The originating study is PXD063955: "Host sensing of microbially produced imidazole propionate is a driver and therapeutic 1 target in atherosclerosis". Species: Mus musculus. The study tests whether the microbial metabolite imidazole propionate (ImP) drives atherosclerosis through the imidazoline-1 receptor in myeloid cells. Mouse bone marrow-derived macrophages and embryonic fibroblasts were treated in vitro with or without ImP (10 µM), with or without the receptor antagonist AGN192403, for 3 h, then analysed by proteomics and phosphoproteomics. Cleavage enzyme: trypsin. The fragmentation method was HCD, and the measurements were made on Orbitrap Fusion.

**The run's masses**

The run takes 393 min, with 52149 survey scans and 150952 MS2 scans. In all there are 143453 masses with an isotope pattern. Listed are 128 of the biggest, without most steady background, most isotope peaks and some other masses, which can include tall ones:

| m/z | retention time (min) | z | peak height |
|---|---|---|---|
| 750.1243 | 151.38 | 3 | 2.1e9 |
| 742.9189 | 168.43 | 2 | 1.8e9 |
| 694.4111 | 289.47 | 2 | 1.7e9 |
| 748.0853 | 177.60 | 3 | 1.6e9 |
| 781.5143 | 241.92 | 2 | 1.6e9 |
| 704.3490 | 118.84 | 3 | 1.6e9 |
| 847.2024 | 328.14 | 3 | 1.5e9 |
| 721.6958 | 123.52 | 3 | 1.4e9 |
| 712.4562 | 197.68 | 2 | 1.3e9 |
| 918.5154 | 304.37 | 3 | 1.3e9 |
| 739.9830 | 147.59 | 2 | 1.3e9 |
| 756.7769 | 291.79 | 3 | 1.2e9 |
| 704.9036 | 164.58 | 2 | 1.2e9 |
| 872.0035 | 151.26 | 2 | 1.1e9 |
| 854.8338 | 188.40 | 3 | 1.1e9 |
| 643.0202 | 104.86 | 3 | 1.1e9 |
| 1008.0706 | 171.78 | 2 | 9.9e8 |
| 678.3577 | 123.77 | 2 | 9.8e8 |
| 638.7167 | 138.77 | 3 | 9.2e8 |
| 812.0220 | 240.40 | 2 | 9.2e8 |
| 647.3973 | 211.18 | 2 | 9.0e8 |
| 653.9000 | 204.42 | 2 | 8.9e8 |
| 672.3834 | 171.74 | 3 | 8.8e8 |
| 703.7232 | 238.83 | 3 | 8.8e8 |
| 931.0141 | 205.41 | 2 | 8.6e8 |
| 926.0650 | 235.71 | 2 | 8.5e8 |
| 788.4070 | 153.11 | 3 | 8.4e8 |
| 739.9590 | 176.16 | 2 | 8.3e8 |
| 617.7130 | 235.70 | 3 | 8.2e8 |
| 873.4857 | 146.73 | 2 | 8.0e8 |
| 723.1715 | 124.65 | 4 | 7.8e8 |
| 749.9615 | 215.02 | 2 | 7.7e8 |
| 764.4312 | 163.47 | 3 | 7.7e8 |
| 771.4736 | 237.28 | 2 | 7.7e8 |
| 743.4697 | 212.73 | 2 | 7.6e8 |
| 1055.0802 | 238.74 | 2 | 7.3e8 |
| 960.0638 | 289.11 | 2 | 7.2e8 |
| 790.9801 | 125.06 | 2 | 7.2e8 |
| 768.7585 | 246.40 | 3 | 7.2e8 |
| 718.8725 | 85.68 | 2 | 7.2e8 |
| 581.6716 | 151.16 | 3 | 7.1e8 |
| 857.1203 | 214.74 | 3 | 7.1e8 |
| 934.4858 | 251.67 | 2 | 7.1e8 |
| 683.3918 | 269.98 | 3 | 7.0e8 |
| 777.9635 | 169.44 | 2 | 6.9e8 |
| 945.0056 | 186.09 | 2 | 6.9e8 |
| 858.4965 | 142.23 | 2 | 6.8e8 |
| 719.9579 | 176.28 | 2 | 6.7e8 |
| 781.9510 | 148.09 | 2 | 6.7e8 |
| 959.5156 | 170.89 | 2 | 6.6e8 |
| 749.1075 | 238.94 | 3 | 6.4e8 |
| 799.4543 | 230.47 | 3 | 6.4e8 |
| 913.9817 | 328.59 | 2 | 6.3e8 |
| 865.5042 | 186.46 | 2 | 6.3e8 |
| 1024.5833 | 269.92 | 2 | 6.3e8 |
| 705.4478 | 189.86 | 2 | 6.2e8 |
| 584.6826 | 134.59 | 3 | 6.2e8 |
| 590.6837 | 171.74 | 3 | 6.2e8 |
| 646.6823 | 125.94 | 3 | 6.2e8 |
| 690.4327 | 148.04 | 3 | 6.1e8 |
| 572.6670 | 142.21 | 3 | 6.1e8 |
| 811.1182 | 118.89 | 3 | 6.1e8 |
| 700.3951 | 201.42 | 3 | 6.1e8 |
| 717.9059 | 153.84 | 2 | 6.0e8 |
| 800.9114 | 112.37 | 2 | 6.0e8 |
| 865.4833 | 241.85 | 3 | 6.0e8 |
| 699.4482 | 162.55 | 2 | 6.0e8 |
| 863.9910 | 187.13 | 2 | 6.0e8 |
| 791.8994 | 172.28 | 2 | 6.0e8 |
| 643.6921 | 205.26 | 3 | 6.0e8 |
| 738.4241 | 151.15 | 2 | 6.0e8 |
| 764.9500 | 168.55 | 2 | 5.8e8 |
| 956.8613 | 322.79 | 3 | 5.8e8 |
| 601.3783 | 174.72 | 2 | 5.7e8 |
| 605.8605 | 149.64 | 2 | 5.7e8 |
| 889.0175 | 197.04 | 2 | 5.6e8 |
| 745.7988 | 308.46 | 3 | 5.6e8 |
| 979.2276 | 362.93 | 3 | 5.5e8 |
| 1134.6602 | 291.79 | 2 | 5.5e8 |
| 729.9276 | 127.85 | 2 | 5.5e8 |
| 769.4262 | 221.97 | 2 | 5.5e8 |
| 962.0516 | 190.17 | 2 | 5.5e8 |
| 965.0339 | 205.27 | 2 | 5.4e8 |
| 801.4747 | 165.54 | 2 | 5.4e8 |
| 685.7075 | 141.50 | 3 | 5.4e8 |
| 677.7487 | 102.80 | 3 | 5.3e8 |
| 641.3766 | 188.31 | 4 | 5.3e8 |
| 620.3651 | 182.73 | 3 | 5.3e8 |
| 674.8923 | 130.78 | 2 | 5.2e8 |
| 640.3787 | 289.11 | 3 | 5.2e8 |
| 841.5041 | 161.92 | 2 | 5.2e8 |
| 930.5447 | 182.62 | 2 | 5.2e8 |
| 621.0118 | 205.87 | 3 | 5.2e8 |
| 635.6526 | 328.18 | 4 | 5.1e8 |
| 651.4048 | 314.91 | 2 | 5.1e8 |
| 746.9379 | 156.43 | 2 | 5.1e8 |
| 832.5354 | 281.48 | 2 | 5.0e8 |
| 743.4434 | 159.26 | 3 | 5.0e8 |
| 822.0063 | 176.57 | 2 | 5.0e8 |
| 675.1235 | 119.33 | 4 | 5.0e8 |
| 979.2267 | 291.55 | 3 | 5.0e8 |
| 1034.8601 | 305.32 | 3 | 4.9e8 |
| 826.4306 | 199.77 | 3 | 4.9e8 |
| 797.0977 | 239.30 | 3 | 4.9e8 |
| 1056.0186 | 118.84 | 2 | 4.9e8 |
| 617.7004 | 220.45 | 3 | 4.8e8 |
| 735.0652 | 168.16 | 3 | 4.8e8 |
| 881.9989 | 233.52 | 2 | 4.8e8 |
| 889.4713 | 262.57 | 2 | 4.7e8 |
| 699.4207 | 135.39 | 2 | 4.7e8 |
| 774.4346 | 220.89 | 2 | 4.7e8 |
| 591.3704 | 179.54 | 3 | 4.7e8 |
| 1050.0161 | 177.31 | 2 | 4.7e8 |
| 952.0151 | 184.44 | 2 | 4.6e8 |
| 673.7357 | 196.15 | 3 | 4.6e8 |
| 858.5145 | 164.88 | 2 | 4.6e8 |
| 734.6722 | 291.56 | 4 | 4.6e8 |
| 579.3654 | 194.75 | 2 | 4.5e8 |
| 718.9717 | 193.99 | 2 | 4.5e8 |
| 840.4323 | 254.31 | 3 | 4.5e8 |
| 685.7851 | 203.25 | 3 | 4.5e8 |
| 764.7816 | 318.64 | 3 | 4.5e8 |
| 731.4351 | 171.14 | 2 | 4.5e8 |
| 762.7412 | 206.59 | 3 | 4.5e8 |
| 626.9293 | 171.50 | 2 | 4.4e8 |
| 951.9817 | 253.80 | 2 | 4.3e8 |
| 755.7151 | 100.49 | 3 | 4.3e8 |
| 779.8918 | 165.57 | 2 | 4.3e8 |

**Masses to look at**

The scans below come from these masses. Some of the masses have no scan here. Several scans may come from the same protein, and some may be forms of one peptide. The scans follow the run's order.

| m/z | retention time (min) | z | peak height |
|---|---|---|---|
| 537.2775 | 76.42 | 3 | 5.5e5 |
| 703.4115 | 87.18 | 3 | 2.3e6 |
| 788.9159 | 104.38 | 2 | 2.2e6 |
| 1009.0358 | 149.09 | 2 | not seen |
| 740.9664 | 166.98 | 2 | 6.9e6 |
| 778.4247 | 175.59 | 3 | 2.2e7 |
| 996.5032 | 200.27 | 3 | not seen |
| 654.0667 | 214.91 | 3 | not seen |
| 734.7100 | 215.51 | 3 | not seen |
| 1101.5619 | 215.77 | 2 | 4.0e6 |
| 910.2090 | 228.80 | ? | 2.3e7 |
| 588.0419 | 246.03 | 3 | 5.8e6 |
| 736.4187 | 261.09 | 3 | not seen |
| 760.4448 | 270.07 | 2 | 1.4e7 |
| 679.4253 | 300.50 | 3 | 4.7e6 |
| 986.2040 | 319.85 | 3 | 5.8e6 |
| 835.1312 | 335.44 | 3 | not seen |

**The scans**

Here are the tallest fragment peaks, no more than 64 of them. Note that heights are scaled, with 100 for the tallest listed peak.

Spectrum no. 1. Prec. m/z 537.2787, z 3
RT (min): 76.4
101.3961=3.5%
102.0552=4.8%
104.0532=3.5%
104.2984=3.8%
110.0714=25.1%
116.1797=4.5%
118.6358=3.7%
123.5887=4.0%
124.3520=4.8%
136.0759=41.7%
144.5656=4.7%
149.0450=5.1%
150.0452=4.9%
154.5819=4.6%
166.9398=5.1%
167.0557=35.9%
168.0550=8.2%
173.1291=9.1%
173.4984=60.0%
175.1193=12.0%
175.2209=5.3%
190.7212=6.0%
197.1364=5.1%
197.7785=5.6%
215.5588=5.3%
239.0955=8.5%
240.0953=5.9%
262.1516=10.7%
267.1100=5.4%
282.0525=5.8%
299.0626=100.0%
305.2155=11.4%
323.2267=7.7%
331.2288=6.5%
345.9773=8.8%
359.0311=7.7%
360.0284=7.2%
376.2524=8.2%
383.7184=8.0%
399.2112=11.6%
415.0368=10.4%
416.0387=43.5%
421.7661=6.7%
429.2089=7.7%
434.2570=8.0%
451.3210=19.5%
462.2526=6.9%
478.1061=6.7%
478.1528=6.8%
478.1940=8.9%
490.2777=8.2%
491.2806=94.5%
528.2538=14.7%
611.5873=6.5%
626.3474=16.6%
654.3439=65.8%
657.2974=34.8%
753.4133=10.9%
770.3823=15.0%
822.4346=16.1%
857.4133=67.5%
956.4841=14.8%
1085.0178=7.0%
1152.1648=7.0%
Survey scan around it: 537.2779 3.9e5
Sequence: [TMTpro]-ADYVSLEEHSR - near certain
Protein: Uveal autoantigen with coiled-coil domains and ankyrin repeats (Uaca, Q8CGB3)
Peak identities: 102.0552 -> Imm-E, 110.0714 -> Imm-H, 136.0759 -> Imm-Y, 175.1193 -> y1, 262.1516 -> y2, 267.1100 -> internal EH, 305.2155 -> whole tag, 376.2524 -> b1, 399.2112 -> y3, 429.2089 -> y7++, 491.2806 -> b2, 528.2538 -> y4, 626.3474 -> a3, 654.3439 -> b3, 657.2974 -> y5, 753.4133 -> b4, 770.3823 -> y6, 822.4346 -> b5-H2O, 857.4133 -> y7, 956.4841 -> y8

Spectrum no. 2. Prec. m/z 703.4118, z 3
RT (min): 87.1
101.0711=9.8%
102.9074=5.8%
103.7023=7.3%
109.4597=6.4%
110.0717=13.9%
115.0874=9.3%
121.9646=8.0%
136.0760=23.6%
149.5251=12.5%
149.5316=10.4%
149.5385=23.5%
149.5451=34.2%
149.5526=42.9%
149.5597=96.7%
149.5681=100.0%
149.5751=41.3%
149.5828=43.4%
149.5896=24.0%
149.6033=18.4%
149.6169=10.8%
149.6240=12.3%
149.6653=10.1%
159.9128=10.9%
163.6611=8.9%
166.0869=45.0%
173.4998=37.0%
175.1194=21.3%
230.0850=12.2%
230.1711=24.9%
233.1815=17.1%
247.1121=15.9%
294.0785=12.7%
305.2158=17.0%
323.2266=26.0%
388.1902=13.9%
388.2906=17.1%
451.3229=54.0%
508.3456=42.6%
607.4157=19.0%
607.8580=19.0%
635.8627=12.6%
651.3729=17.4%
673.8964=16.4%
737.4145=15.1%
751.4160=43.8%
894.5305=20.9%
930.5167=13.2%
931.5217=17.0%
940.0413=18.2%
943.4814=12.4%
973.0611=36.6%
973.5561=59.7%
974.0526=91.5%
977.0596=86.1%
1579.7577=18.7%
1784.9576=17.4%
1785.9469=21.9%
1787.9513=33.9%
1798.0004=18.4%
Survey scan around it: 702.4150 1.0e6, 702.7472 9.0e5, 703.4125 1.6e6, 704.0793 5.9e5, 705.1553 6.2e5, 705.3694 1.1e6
Sequence: [TMTpro]-GK[TMTpro]YEGASAEVGK[TMTpro] - very likely
Protein: Uveal autoantigen with coiled-coil domains and ankyrin repeats (Uaca, Q8CGB3)
Peak identities: 136.0760 -> Imm-Y, 305.2158 -> whole tag, 451.3229 -> y1, 508.3456 -> y2, 607.4157 -> y3, 607.8580 -> b6++, 651.3729 -> b7++, 751.4160 -> b9++, 894.5305 -> y6

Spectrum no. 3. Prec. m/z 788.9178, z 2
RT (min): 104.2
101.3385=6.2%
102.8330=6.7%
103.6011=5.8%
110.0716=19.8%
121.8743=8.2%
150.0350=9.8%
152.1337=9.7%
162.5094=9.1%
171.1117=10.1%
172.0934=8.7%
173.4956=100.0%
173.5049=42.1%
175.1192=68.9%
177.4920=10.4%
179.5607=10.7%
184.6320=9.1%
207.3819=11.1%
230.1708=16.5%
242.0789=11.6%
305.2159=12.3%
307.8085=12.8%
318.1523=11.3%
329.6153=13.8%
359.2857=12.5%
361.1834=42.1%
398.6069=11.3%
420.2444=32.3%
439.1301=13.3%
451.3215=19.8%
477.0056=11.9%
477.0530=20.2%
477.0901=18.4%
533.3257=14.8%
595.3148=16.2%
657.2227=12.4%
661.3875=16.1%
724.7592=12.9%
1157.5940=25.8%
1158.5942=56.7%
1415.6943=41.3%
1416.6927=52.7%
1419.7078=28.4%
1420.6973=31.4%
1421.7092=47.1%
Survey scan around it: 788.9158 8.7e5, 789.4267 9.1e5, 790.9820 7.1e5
Sequence: [TMTpro]-DLQQQLADADR - near certain
Protein: Uveal autoantigen with coiled-coil domains and ankyrin repeats (Uaca, Q8CGB3)
Peak identities: 175.1192 -> y1, 305.2159 -> whole tag, 361.1834 -> y3, 420.2444 -> b1, 533.3257 -> b2, 661.3875 -> b3, 1157.5940 -> y10

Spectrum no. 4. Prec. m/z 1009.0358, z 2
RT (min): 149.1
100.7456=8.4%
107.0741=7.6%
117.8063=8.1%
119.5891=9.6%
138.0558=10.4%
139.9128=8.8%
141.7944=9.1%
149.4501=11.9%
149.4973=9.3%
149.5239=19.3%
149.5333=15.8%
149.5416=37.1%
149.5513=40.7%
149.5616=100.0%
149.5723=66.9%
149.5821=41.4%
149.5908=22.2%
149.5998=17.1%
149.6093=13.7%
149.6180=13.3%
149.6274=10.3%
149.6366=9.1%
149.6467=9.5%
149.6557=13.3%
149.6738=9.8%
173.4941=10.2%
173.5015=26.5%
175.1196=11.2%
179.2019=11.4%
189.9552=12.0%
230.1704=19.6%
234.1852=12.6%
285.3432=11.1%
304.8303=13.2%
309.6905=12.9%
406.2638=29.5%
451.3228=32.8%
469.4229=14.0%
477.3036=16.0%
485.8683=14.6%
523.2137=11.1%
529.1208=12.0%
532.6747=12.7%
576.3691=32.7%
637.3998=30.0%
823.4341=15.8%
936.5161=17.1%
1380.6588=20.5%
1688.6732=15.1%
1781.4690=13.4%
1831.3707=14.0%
Sequence: [TMTpro]-TAVSC[Carbamidomethyl]LSQNDWK[TMTpro] - near certain
Protein: DCN1-like protein 1 (Dcun1d1, Q9QZ73)
Peak identities: 406.2638 -> b1, 451.3228 -> y1, 477.3036 -> b2, 576.3691 -> b3, 637.3998 -> y2, 823.4341 -> b5, 936.5161 -> b6

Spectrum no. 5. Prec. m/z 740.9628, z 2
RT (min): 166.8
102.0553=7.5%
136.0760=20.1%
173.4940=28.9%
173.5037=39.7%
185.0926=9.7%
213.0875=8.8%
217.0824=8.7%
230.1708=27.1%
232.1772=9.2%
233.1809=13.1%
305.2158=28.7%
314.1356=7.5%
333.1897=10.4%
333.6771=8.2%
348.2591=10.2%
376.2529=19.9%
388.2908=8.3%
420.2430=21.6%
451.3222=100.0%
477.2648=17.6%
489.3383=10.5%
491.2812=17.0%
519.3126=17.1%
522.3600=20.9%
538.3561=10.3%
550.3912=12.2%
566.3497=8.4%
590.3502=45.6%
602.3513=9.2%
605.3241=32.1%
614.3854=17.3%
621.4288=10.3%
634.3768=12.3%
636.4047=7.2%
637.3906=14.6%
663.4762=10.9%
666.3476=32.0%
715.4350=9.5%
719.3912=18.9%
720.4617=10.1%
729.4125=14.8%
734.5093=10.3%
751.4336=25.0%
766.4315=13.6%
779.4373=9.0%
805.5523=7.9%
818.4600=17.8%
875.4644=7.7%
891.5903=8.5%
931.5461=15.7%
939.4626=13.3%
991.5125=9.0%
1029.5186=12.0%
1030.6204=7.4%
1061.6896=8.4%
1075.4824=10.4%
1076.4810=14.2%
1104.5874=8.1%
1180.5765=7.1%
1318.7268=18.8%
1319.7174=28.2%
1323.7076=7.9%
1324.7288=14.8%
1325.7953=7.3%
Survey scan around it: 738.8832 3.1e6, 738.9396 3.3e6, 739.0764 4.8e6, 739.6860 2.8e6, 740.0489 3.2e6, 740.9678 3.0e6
Sequence: [TMTpro]-DAVEVLVK[TMTpro] - near certain
Protein: Uveal autoantigen with coiled-coil domains and ankyrin repeats (Uaca, Q8CGB3)
Peak identities: 102.0553 -> Imm-E, 305.2158 -> whole tag, 420.2430 -> b1, 451.3222 -> y1, 491.2812 -> b2, 550.3912 -> y2, 590.3502 -> b3, 663.4762 -> y3, 719.3912 -> b4, 818.4600 -> b5, 891.5903 -> y5, 931.5461 -> b6, 1030.6204 -> b7, 1061.6896 -> y7
Another precursor seems to contribute: [TMTpro]-DVM[Oxidation]IC[Carbamidomethyl]PDTSLEDAK[TMTpro]/3 at m/z 740.05, with 519.3126 -> b2, 522.3600 -> y2, 637.3906 -> y3, 666.3476 -> b3, 766.4315 -> y4, 779.4373 -> b4, 939.4626 -> b5

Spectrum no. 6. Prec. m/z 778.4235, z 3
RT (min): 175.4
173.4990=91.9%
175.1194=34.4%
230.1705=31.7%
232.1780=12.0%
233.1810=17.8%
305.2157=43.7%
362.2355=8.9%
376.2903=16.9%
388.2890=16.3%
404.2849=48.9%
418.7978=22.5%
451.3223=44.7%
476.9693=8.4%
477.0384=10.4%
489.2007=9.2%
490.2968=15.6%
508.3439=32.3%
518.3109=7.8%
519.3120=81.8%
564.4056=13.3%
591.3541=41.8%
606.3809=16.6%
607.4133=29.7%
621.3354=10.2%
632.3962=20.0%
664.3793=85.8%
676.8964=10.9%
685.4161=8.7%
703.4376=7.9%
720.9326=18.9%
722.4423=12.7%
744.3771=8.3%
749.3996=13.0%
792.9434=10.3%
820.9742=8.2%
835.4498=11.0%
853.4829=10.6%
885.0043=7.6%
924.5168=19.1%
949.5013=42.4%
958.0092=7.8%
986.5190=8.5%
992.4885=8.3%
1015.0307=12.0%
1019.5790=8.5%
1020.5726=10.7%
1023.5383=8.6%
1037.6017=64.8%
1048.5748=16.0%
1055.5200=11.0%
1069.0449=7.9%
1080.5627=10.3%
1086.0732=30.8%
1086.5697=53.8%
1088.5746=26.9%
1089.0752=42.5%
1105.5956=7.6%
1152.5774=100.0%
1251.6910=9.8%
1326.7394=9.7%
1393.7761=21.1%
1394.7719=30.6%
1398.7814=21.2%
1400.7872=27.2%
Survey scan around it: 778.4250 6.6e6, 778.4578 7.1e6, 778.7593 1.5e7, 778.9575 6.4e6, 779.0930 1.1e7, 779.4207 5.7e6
Sequence: [TMTpro]-GQMQK[TMTpro]PFEDASFALR - near certain
Protein: Peptidyl-prolyl cis-trans isomerase NIMA-interacting 1 (Pin1, Q9QUR7)
Peak identities: 175.1194 -> y1, 305.2157 -> whole tag, 362.2355 -> b1, 489.2007 -> internal PFED, 490.2968 -> b2, 591.3541 -> b5++, 621.3354 -> b3, 664.3793 -> y6, 749.3996 -> b4, 792.9434 -> y11++, 835.4498 -> b9++, 986.5190 -> y14++, 1015.0307 -> b13-NH3++, 1023.5383 -> b13++, 1055.5200 -> y9, 1152.5774 -> y10

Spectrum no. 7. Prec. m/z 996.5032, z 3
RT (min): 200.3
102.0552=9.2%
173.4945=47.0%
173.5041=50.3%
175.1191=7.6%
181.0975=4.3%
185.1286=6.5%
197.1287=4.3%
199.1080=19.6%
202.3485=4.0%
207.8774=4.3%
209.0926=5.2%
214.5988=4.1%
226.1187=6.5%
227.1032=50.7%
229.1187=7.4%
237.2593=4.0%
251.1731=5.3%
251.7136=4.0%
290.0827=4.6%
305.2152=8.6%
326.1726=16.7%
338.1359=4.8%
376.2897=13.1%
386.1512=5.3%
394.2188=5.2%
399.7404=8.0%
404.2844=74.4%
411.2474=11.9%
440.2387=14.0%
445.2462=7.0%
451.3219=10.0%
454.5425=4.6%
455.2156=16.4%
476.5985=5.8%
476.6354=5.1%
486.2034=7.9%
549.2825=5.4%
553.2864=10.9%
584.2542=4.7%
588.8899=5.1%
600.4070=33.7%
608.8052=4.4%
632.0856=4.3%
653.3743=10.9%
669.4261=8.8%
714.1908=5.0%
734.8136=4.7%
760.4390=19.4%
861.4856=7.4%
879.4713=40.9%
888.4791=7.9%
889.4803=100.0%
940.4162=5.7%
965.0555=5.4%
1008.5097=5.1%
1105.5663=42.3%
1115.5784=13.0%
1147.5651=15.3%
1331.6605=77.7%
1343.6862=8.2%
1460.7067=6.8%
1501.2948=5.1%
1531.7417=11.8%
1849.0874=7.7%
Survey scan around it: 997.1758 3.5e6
Sequence: [TMTpro]-VPVC[Carbamidomethyl]EPEVELAEPEPEPELEHVR - near certain
Protein: G2/mitotic-specific cyclin-B1 (Ccnb1, P24860)
Peak identities: 102.0552 -> Imm-E, 175.1191 -> y1, 185.1286 -> internal LA, 197.1287 -> internal PV, 199.1080 -> internal EP-CO, 209.0926 -> internal EP-H2O, 227.1032 -> internal EP, 229.1187 -> internal EV, 290.0827 -> internal C[Carbamidomethyl]E, 305.2152 -> whole tag, 326.1726 -> internal PEV, 376.2897 -> a1, 394.2188 -> y3-NH3, 404.2844 -> b1, 411.2474 -> y3, 440.2387 -> y7++, 455.2156 -> internal EPEV, 486.2034 -> internal PVC[Carbamidomethyl]E, 553.2864 -> y9++, 600.4070 -> b3, 608.8052 -> y10-H2O++, 653.3743 -> y5, 760.4390 -> b4, 861.4856 -> a5, 879.4713 -> y7, 889.4803 -> b5, 1008.5097 -> y8, 1105.5663 -> y9, 1115.5784 -> b7, 1331.6605 -> y11, 1343.6862 -> b9, 1460.7067 -> y12, 1531.7417 -> y13

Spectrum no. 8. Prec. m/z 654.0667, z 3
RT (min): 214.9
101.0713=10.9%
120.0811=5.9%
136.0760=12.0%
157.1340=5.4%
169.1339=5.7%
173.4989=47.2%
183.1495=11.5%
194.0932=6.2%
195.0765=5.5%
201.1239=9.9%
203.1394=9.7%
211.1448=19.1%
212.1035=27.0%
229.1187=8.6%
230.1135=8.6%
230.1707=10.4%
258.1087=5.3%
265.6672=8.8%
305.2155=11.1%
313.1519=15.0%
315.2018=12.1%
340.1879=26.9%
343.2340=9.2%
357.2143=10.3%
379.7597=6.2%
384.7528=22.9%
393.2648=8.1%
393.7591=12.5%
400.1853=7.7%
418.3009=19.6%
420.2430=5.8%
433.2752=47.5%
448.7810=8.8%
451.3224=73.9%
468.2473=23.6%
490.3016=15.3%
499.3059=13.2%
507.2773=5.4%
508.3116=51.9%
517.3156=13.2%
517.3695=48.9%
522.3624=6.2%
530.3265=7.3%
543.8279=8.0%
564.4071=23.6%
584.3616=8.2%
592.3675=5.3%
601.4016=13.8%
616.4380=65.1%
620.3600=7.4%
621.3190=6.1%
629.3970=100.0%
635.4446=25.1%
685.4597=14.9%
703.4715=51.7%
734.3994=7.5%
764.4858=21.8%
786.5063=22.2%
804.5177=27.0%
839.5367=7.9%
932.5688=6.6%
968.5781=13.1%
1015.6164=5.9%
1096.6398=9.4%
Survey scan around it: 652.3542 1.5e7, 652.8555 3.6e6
Sequence: [TMTpro]-QPVPLEQVEALK[TMTpro] isolated at M+1 - near certain
Protein: Uveal autoantigen with coiled-coil domains and ankyrin repeats (Uaca, Q8CGB3)
Peak identities: 101.0713 -> Imm-Q, 305.2155 -> whole tag, 340.1879 -> internal PLE, 433.2752 -> b1, 451.3224 -> y1, 468.2473 -> internal PLEQ, 530.3265 -> b2, 564.4071 -> y2, 601.4016 -> a3, 629.3970 -> b3, 635.4446 -> y3, 764.4858 -> y4, 839.5367 -> b5, 968.5781 -> b6, 1096.6398 -> b7

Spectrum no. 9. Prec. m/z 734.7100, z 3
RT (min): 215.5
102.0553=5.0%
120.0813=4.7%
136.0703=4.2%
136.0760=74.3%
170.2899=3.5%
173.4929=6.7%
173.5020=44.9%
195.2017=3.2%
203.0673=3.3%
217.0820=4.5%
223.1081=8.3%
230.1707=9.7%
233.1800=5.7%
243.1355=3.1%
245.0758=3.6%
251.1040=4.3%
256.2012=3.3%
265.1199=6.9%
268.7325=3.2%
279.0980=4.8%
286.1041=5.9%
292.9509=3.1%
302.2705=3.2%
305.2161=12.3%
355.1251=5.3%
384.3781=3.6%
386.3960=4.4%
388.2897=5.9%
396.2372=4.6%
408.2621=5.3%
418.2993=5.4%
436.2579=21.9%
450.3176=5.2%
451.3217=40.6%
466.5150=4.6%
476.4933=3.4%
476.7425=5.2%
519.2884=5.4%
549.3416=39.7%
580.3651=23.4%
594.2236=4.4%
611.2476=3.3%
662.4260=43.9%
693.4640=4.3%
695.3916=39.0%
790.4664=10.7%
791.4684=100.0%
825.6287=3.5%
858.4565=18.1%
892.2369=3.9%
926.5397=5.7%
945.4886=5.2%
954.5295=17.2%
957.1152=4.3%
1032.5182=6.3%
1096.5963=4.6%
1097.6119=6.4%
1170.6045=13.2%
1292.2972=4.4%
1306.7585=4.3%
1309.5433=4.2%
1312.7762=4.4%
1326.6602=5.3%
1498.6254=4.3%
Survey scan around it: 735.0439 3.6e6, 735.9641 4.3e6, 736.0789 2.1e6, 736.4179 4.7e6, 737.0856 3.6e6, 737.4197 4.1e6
Sequence: [TMTpro]-MLLEYTDSSYDEK[TMTpro] - near certain
Protein: Glutathione S-transferase Mu 1 (Gstm1, P10649)
Peak identities: 102.0553 -> Imm-E, 136.0760 -> Imm-Y, 203.0673 -> internal DS, 217.0820 -> internal TD, 223.1081 -> internal SY-CO, 243.1355 -> internal LE, 245.0758 -> internal DE, 251.1040 -> internal SY, 265.1199 -> internal YT, 279.0980 -> internal YD, 305.2161 -> whole tag, 408.2621 -> a1, 436.2579 -> b1, 451.3217 -> y1, 549.3416 -> b2, 580.3651 -> y2, 662.4260 -> b3, 695.3916 -> y3, 791.4684 -> b4, 858.4565 -> y4, 926.5397 -> a5, 945.4886 -> y5, 954.5295 -> b5, 1032.5182 -> y6, 1170.6045 -> b7, 1326.6602 -> b9-H2O

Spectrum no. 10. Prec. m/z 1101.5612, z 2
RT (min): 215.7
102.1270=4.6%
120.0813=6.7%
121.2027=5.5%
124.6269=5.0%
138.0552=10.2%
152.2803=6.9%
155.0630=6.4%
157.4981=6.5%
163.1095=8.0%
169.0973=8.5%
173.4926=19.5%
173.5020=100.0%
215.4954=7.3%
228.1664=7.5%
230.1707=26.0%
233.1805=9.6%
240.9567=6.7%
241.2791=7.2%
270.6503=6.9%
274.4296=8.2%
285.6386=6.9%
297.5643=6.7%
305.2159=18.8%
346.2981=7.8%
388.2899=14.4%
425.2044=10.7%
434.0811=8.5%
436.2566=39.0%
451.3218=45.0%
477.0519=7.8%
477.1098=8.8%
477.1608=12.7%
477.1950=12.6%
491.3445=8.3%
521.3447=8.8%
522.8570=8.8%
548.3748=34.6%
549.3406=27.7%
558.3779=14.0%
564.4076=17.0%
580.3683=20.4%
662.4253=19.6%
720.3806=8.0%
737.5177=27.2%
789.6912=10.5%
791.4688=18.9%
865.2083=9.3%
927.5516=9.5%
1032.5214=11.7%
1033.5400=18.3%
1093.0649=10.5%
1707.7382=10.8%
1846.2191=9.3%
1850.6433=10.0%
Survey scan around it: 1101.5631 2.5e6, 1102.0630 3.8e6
The same neutral mass as scan 9, in a different charge state and at about the same time. Recurring here: scan 9's b1, b2, b3, b4, y1, y2 and y6.
Sequence: [TMTpro]-MLLEYTDSSYDEK[TMTpro] - near certain
Protein: Glutathione S-transferase Mu 1 (Gstm1, P10649)
Peak identities: 305.2159 -> whole tag, 436.2566 -> b1, 451.3218 -> y1, 521.3447 -> a2, 549.3406 -> b2, 580.3683 -> y2, 662.4253 -> b3, 791.4688 -> b4, 1032.5214 -> y6

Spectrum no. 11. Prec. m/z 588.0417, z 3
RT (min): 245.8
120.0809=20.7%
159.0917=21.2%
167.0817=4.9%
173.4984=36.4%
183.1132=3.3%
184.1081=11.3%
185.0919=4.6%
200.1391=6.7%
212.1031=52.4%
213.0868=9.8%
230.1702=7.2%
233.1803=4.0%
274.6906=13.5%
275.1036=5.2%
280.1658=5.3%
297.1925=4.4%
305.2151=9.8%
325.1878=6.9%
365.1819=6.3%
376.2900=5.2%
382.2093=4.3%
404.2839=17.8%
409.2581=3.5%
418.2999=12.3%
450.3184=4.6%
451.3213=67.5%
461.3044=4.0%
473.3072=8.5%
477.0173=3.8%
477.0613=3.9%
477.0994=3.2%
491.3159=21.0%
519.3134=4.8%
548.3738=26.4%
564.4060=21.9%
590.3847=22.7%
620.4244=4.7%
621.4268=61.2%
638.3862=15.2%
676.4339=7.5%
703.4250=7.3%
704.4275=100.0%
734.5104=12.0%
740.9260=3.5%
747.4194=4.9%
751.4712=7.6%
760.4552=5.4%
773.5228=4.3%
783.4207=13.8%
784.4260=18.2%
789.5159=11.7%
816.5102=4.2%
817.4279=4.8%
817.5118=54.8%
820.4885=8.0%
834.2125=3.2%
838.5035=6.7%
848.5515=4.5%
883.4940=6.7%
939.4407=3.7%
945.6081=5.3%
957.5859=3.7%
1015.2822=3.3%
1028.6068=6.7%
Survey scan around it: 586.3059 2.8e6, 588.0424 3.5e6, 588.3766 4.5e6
Sequence: [TMTpro]-VSVNLPNIGIK[TMTpro] - near certain
Protein: Mevalonate kinase (Mvk, Q9R008)
Peak identities: 184.1081 -> internal PN-CO, 212.1031 -> internal PN, 305.2151 -> whole tag, 325.1878 -> internal NLP, 376.2900 -> a1, 382.2093 -> internal PNIG, 404.2839 -> b1, 451.3213 -> y1, 473.3072 -> y6++, 491.3159 -> b2, 564.4060 -> y2, 590.3847 -> b3, 621.4268 -> y3, 676.4339 -> a4, 704.4275 -> b4, 734.5104 -> y4, 789.5159 -> a5, 817.5118 -> b5, 848.5515 -> y5, 945.6081 -> y6, 1028.6068 -> b7

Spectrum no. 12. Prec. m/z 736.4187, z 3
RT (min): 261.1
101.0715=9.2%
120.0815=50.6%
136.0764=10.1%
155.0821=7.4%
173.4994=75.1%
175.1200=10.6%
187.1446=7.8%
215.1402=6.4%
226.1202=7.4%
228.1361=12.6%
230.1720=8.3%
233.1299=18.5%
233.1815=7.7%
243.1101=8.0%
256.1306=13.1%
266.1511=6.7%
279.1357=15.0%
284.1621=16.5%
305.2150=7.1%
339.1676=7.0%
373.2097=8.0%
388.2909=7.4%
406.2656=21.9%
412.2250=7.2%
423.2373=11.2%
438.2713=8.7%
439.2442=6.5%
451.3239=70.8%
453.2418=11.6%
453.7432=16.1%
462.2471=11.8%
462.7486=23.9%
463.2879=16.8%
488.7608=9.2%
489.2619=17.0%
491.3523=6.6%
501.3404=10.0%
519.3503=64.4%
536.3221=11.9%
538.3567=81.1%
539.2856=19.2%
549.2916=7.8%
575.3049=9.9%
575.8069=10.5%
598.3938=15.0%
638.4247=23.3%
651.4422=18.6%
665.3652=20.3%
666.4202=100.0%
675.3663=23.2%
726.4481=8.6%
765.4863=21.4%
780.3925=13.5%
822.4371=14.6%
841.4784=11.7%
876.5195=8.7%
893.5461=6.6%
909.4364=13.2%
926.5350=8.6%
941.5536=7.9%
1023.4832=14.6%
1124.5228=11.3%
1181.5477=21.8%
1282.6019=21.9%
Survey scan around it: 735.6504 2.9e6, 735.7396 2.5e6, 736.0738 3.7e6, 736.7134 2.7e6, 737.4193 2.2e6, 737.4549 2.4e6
Sequence: ISTLAQLNC[Carbamidomethyl]TLVQNLSK[TMTpro] - very likely
Protein: G2/mitotic-specific cyclin-B1 (Ccnb1, P24860)
Peak identities: 101.0715 -> Imm-Q, 284.1621 -> b3-H2O, 305.2150 -> whole tag, 373.2097 -> internal STLA, 438.2713 -> y5-H2O++, 451.3239 -> y1, 538.3567 -> y2, 651.4422 -> y3, 765.4863 -> y4, 841.4784 -> b8, 876.5195 -> y5-NH3, 893.5461 -> y5

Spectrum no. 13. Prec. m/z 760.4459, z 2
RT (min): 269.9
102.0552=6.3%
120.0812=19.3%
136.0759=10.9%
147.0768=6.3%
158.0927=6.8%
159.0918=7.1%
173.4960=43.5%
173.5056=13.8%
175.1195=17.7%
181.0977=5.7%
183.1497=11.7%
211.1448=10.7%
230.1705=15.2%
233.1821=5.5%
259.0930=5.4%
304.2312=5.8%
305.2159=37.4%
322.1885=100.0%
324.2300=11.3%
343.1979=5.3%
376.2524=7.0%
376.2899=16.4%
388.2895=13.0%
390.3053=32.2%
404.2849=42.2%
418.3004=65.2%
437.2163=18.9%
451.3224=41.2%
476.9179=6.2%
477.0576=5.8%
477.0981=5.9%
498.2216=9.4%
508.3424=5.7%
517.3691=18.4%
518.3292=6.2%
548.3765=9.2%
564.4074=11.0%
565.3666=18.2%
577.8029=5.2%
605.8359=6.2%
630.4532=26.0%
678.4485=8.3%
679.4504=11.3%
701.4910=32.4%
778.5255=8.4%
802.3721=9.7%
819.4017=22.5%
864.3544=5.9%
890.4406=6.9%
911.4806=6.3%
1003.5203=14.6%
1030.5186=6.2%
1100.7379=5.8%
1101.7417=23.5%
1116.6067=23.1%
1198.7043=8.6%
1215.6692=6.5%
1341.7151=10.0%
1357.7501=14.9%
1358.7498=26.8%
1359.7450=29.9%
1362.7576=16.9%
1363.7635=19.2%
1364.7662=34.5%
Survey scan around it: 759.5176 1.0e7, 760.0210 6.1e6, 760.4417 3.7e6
Sequence: [TMTpro]-VLLAPLGDDFR - near certain
Protein: Alpha-mannosidase 2 (Man2a1, P27046)
Peak identities: 120.0812 -> Imm-F, 158.0927 -> y1-NH3, 175.1195 -> y1, 305.2159 -> whole tag, 322.1885 -> y2, 376.2899 -> a1, 404.2849 -> b1, 437.2163 -> y3, 498.2216 -> internal PLGDD, 517.3691 -> b2, 630.4532 -> b3, 701.4910 -> b4, 802.3721 -> y7-NH3, 819.4017 -> y7, 890.4406 -> y8, 1003.5203 -> y9, 1116.6067 -> y10, 1198.7043 -> b9

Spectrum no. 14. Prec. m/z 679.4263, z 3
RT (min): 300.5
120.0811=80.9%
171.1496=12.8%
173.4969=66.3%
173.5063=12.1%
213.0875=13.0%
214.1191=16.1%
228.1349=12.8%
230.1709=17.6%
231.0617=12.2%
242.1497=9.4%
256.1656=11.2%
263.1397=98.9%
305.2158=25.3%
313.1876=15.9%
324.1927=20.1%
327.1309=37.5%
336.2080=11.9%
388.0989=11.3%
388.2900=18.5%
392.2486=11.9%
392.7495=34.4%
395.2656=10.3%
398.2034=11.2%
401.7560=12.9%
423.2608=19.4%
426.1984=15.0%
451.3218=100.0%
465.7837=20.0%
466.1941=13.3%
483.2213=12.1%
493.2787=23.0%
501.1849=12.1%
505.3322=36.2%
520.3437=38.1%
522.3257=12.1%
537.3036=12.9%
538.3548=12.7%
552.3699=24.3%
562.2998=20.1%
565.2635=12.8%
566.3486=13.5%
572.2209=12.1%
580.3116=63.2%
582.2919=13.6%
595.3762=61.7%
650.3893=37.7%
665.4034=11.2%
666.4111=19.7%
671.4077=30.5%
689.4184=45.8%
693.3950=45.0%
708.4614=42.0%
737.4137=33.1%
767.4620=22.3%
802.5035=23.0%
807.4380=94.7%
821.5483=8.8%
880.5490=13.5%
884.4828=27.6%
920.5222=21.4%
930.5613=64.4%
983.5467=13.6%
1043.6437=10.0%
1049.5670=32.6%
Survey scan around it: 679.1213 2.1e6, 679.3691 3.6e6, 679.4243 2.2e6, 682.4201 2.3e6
Sequence: [TMTpro]-SLPSLQILLTNTK[TMTpro] - near certain
Protein: Mevalonate kinase (Mvk, Q9R008)
Peak identities: 305.2158 -> whole tag, 392.2486 -> b1, 451.3218 -> y1, 505.3322 -> b2, 552.3699 -> y2, 666.4111 -> y3, 671.4077 -> b4-H2O, 689.4184 -> b4, 767.4620 -> y4, 802.5035 -> b5, 880.5490 -> y5, 930.5613 -> b6, 1043.6437 -> b7
Another precursor seems to contribute: [TMTpro]-GMSLNLEPDNVGVVVFGNDK[TMTpro]/4 at m/z 678.87, with 493.2787 -> b2, 566.3486 -> y2, 580.3116 -> b3, 693.3950 -> b4, 737.4137 -> y4, 807.4380 -> b5, 884.4828 -> y5, 920.5222 -> b6, 983.5467 -> y6, 1049.5670 -> b7

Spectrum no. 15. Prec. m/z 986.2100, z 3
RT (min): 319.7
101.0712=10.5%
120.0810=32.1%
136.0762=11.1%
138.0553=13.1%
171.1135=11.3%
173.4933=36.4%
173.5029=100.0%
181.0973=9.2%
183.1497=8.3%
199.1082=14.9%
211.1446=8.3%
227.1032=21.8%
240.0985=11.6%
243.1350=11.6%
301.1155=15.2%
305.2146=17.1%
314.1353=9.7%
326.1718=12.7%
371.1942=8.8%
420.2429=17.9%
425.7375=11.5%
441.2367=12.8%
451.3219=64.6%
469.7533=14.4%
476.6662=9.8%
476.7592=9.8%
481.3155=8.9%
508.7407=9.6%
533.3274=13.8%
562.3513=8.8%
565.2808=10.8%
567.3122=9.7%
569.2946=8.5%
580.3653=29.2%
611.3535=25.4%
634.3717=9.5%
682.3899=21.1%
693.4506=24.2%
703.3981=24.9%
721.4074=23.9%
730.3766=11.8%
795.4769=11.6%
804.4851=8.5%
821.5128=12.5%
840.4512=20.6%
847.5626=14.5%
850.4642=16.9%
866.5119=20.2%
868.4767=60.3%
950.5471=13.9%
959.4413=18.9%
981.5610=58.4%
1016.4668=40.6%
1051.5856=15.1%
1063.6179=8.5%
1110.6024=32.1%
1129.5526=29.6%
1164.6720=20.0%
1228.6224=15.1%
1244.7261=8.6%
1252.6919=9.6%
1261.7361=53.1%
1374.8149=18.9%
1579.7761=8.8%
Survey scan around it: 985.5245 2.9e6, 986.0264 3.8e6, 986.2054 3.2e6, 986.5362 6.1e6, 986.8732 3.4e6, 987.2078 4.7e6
Sequence: [TMTpro]-LDTSFLEQGDVSVPTLEQLEK[TMTpro] - near certain
Protein: Mevalonate kinase (Mvk, Q9R008)
Peak identities: 101.0712 -> Imm-Q, 120.0810 -> Imm-F, 171.1135 -> internal PT-CO, 181.0973 -> internal PT-H2O, 199.1082 -> internal PT, 243.1350 -> internal LE, 301.1155 -> internal QGD, 305.2146 -> whole tag, 371.1942 -> internal LEQ, 441.2367 -> internal PTLE, 451.3219 -> y1, 533.3274 -> b2, 562.3513 -> y2-H2O, 569.2946 -> internal PTLEQ, 580.3653 -> y2, 634.3717 -> b3, 693.4506 -> y3, 703.3981 -> b4-H2O, 721.4074 -> b4, 804.4851 -> y4-NH3, 821.5128 -> y4, 850.4642 -> b5-H2O, 868.4767 -> b5, 950.5471 -> y5, 981.5610 -> b6, 1110.6024 -> b7, 1261.7361 -> y8, 1579.7761 -> b12-NH3

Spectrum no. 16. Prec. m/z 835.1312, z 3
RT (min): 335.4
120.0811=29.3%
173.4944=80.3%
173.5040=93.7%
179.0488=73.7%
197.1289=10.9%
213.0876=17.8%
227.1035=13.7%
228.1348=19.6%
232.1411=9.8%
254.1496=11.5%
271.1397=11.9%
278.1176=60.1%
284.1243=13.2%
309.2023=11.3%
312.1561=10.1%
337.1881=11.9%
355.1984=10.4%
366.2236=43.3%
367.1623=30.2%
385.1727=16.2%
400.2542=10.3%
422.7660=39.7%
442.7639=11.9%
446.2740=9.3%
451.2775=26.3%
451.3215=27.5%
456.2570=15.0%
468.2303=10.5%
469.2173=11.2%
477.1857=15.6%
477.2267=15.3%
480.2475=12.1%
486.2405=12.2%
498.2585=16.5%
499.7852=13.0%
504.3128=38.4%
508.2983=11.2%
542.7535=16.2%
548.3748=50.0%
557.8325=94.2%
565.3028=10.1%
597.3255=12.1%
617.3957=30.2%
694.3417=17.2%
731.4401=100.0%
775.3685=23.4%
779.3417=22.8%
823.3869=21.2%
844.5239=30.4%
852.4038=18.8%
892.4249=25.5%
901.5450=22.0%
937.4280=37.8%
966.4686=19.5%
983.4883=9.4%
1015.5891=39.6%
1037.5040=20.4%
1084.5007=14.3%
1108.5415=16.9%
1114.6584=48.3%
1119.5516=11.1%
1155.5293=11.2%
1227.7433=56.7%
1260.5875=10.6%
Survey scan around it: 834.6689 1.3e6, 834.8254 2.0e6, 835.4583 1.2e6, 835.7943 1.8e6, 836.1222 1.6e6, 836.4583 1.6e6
Sequence: [TMTpro]-EDDDLLNLIDAPDVLPK[TMTpro] - toss-up
Protein: Rhophilin-2 (Rhpn2, Q8BWR8), if the peptide is right
Peak identities: 451.3215 -> y1, 548.3748 -> y2, 779.3417 -> b4, 892.4249 -> b5, 1119.5516 -> b7
Another precursor seems to contribute: [TMTpro]-EMEENFALEAANYQDTIGR/3 at m/z 835.74, with 232.1411 -> y2, 446.2740 -> y4, 565.3028 -> b2, 694.3417 -> b3, 823.3869 -> b4, 937.4280 -> b5, 966.4686 -> y8, 1037.5040 -> y9, 1084.5007 -> b6, 1108.5415 -> y10, 1155.5293 -> b7

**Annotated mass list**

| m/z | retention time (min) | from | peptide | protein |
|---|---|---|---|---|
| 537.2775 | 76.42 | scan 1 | [TMTpro]-ADYVSLEEHSR | Uaca |
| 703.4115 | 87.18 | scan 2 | [TMTpro]-GK[TMTpro]YEGASAEVGK[TMTpro] | Uaca |
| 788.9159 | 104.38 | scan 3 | [TMTpro]-DLQQQLADADR | Uaca |
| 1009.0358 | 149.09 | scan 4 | [TMTpro]-TAVSC[Carbamidomethyl]LSQNDWK[TMTpro] | Dcun1d1 |
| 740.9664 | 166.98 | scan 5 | [TMTpro]-DAVEVLVK[TMTpro] | Uaca |
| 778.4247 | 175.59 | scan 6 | [TMTpro]-GQMQK[TMTpro]PFEDASFALR | Pin1 |
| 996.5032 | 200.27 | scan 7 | [TMTpro]-VPVC[Carbamidomethyl]EPEVELAEPEPEPELEHVR | Ccnb1 |
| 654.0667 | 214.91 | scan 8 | [TMTpro]-QPVPLEQVEALK[TMTpro] isolated at M+1 | Uaca |
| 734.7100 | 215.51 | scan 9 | [TMTpro]-MLLEYTDSSYDEK[TMTpro] | Gstm1 |
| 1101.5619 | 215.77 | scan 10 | [TMTpro]-MLLEYTDSSYDEK[TMTpro] | Gstm1 |
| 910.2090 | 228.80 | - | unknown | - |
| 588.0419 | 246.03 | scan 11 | [TMTpro]-VSVNLPNIGIK[TMTpro] | Mvk |
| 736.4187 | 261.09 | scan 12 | ISTLAQLNC[Carbamidomethyl]TLVQNLSK[TMTpro] | Ccnb1 |
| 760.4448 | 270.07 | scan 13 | [TMTpro]-VLLAPLGDDFR | Man2a1 |
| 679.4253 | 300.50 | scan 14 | [TMTpro]-SLPSLQILLTNTK[TMTpro] | Mvk |
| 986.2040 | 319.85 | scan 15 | [TMTpro]-LDTSFLEQGDVSVPTLEQLEK[TMTpro] | Mvk |
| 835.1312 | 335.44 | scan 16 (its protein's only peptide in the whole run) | [TMTpro]-EDDDLLNLIDAPDVLPK[TMTpro] (uncertain) | Rhpn2, if the peptide is right (rests on one peptide) |

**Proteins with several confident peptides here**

- Scans 1, 2, 3, 5 and 8: 5 peptides of Uveal autoantigen with coiled-coil domains and ankyrin repeats (Uaca, Q8CGB3). These scans cover residues 216-223, 556-567, 922-932, 1112-1123 and 1360-1370 of its 1411 residues.
- Scans 7 and 12: 2 peptides of G2/mitotic-specific cyclin-B1 (Ccnb1, P24860). These scans cover residues 86-108 and 409-425 of its 430 residues.
- Scans 11, 14 and 15: 3 peptides of Mevalonate kinase (Mvk, Q9R008). These scans cover residues 49-59, 70-90 and 226-238 of its 395 residues.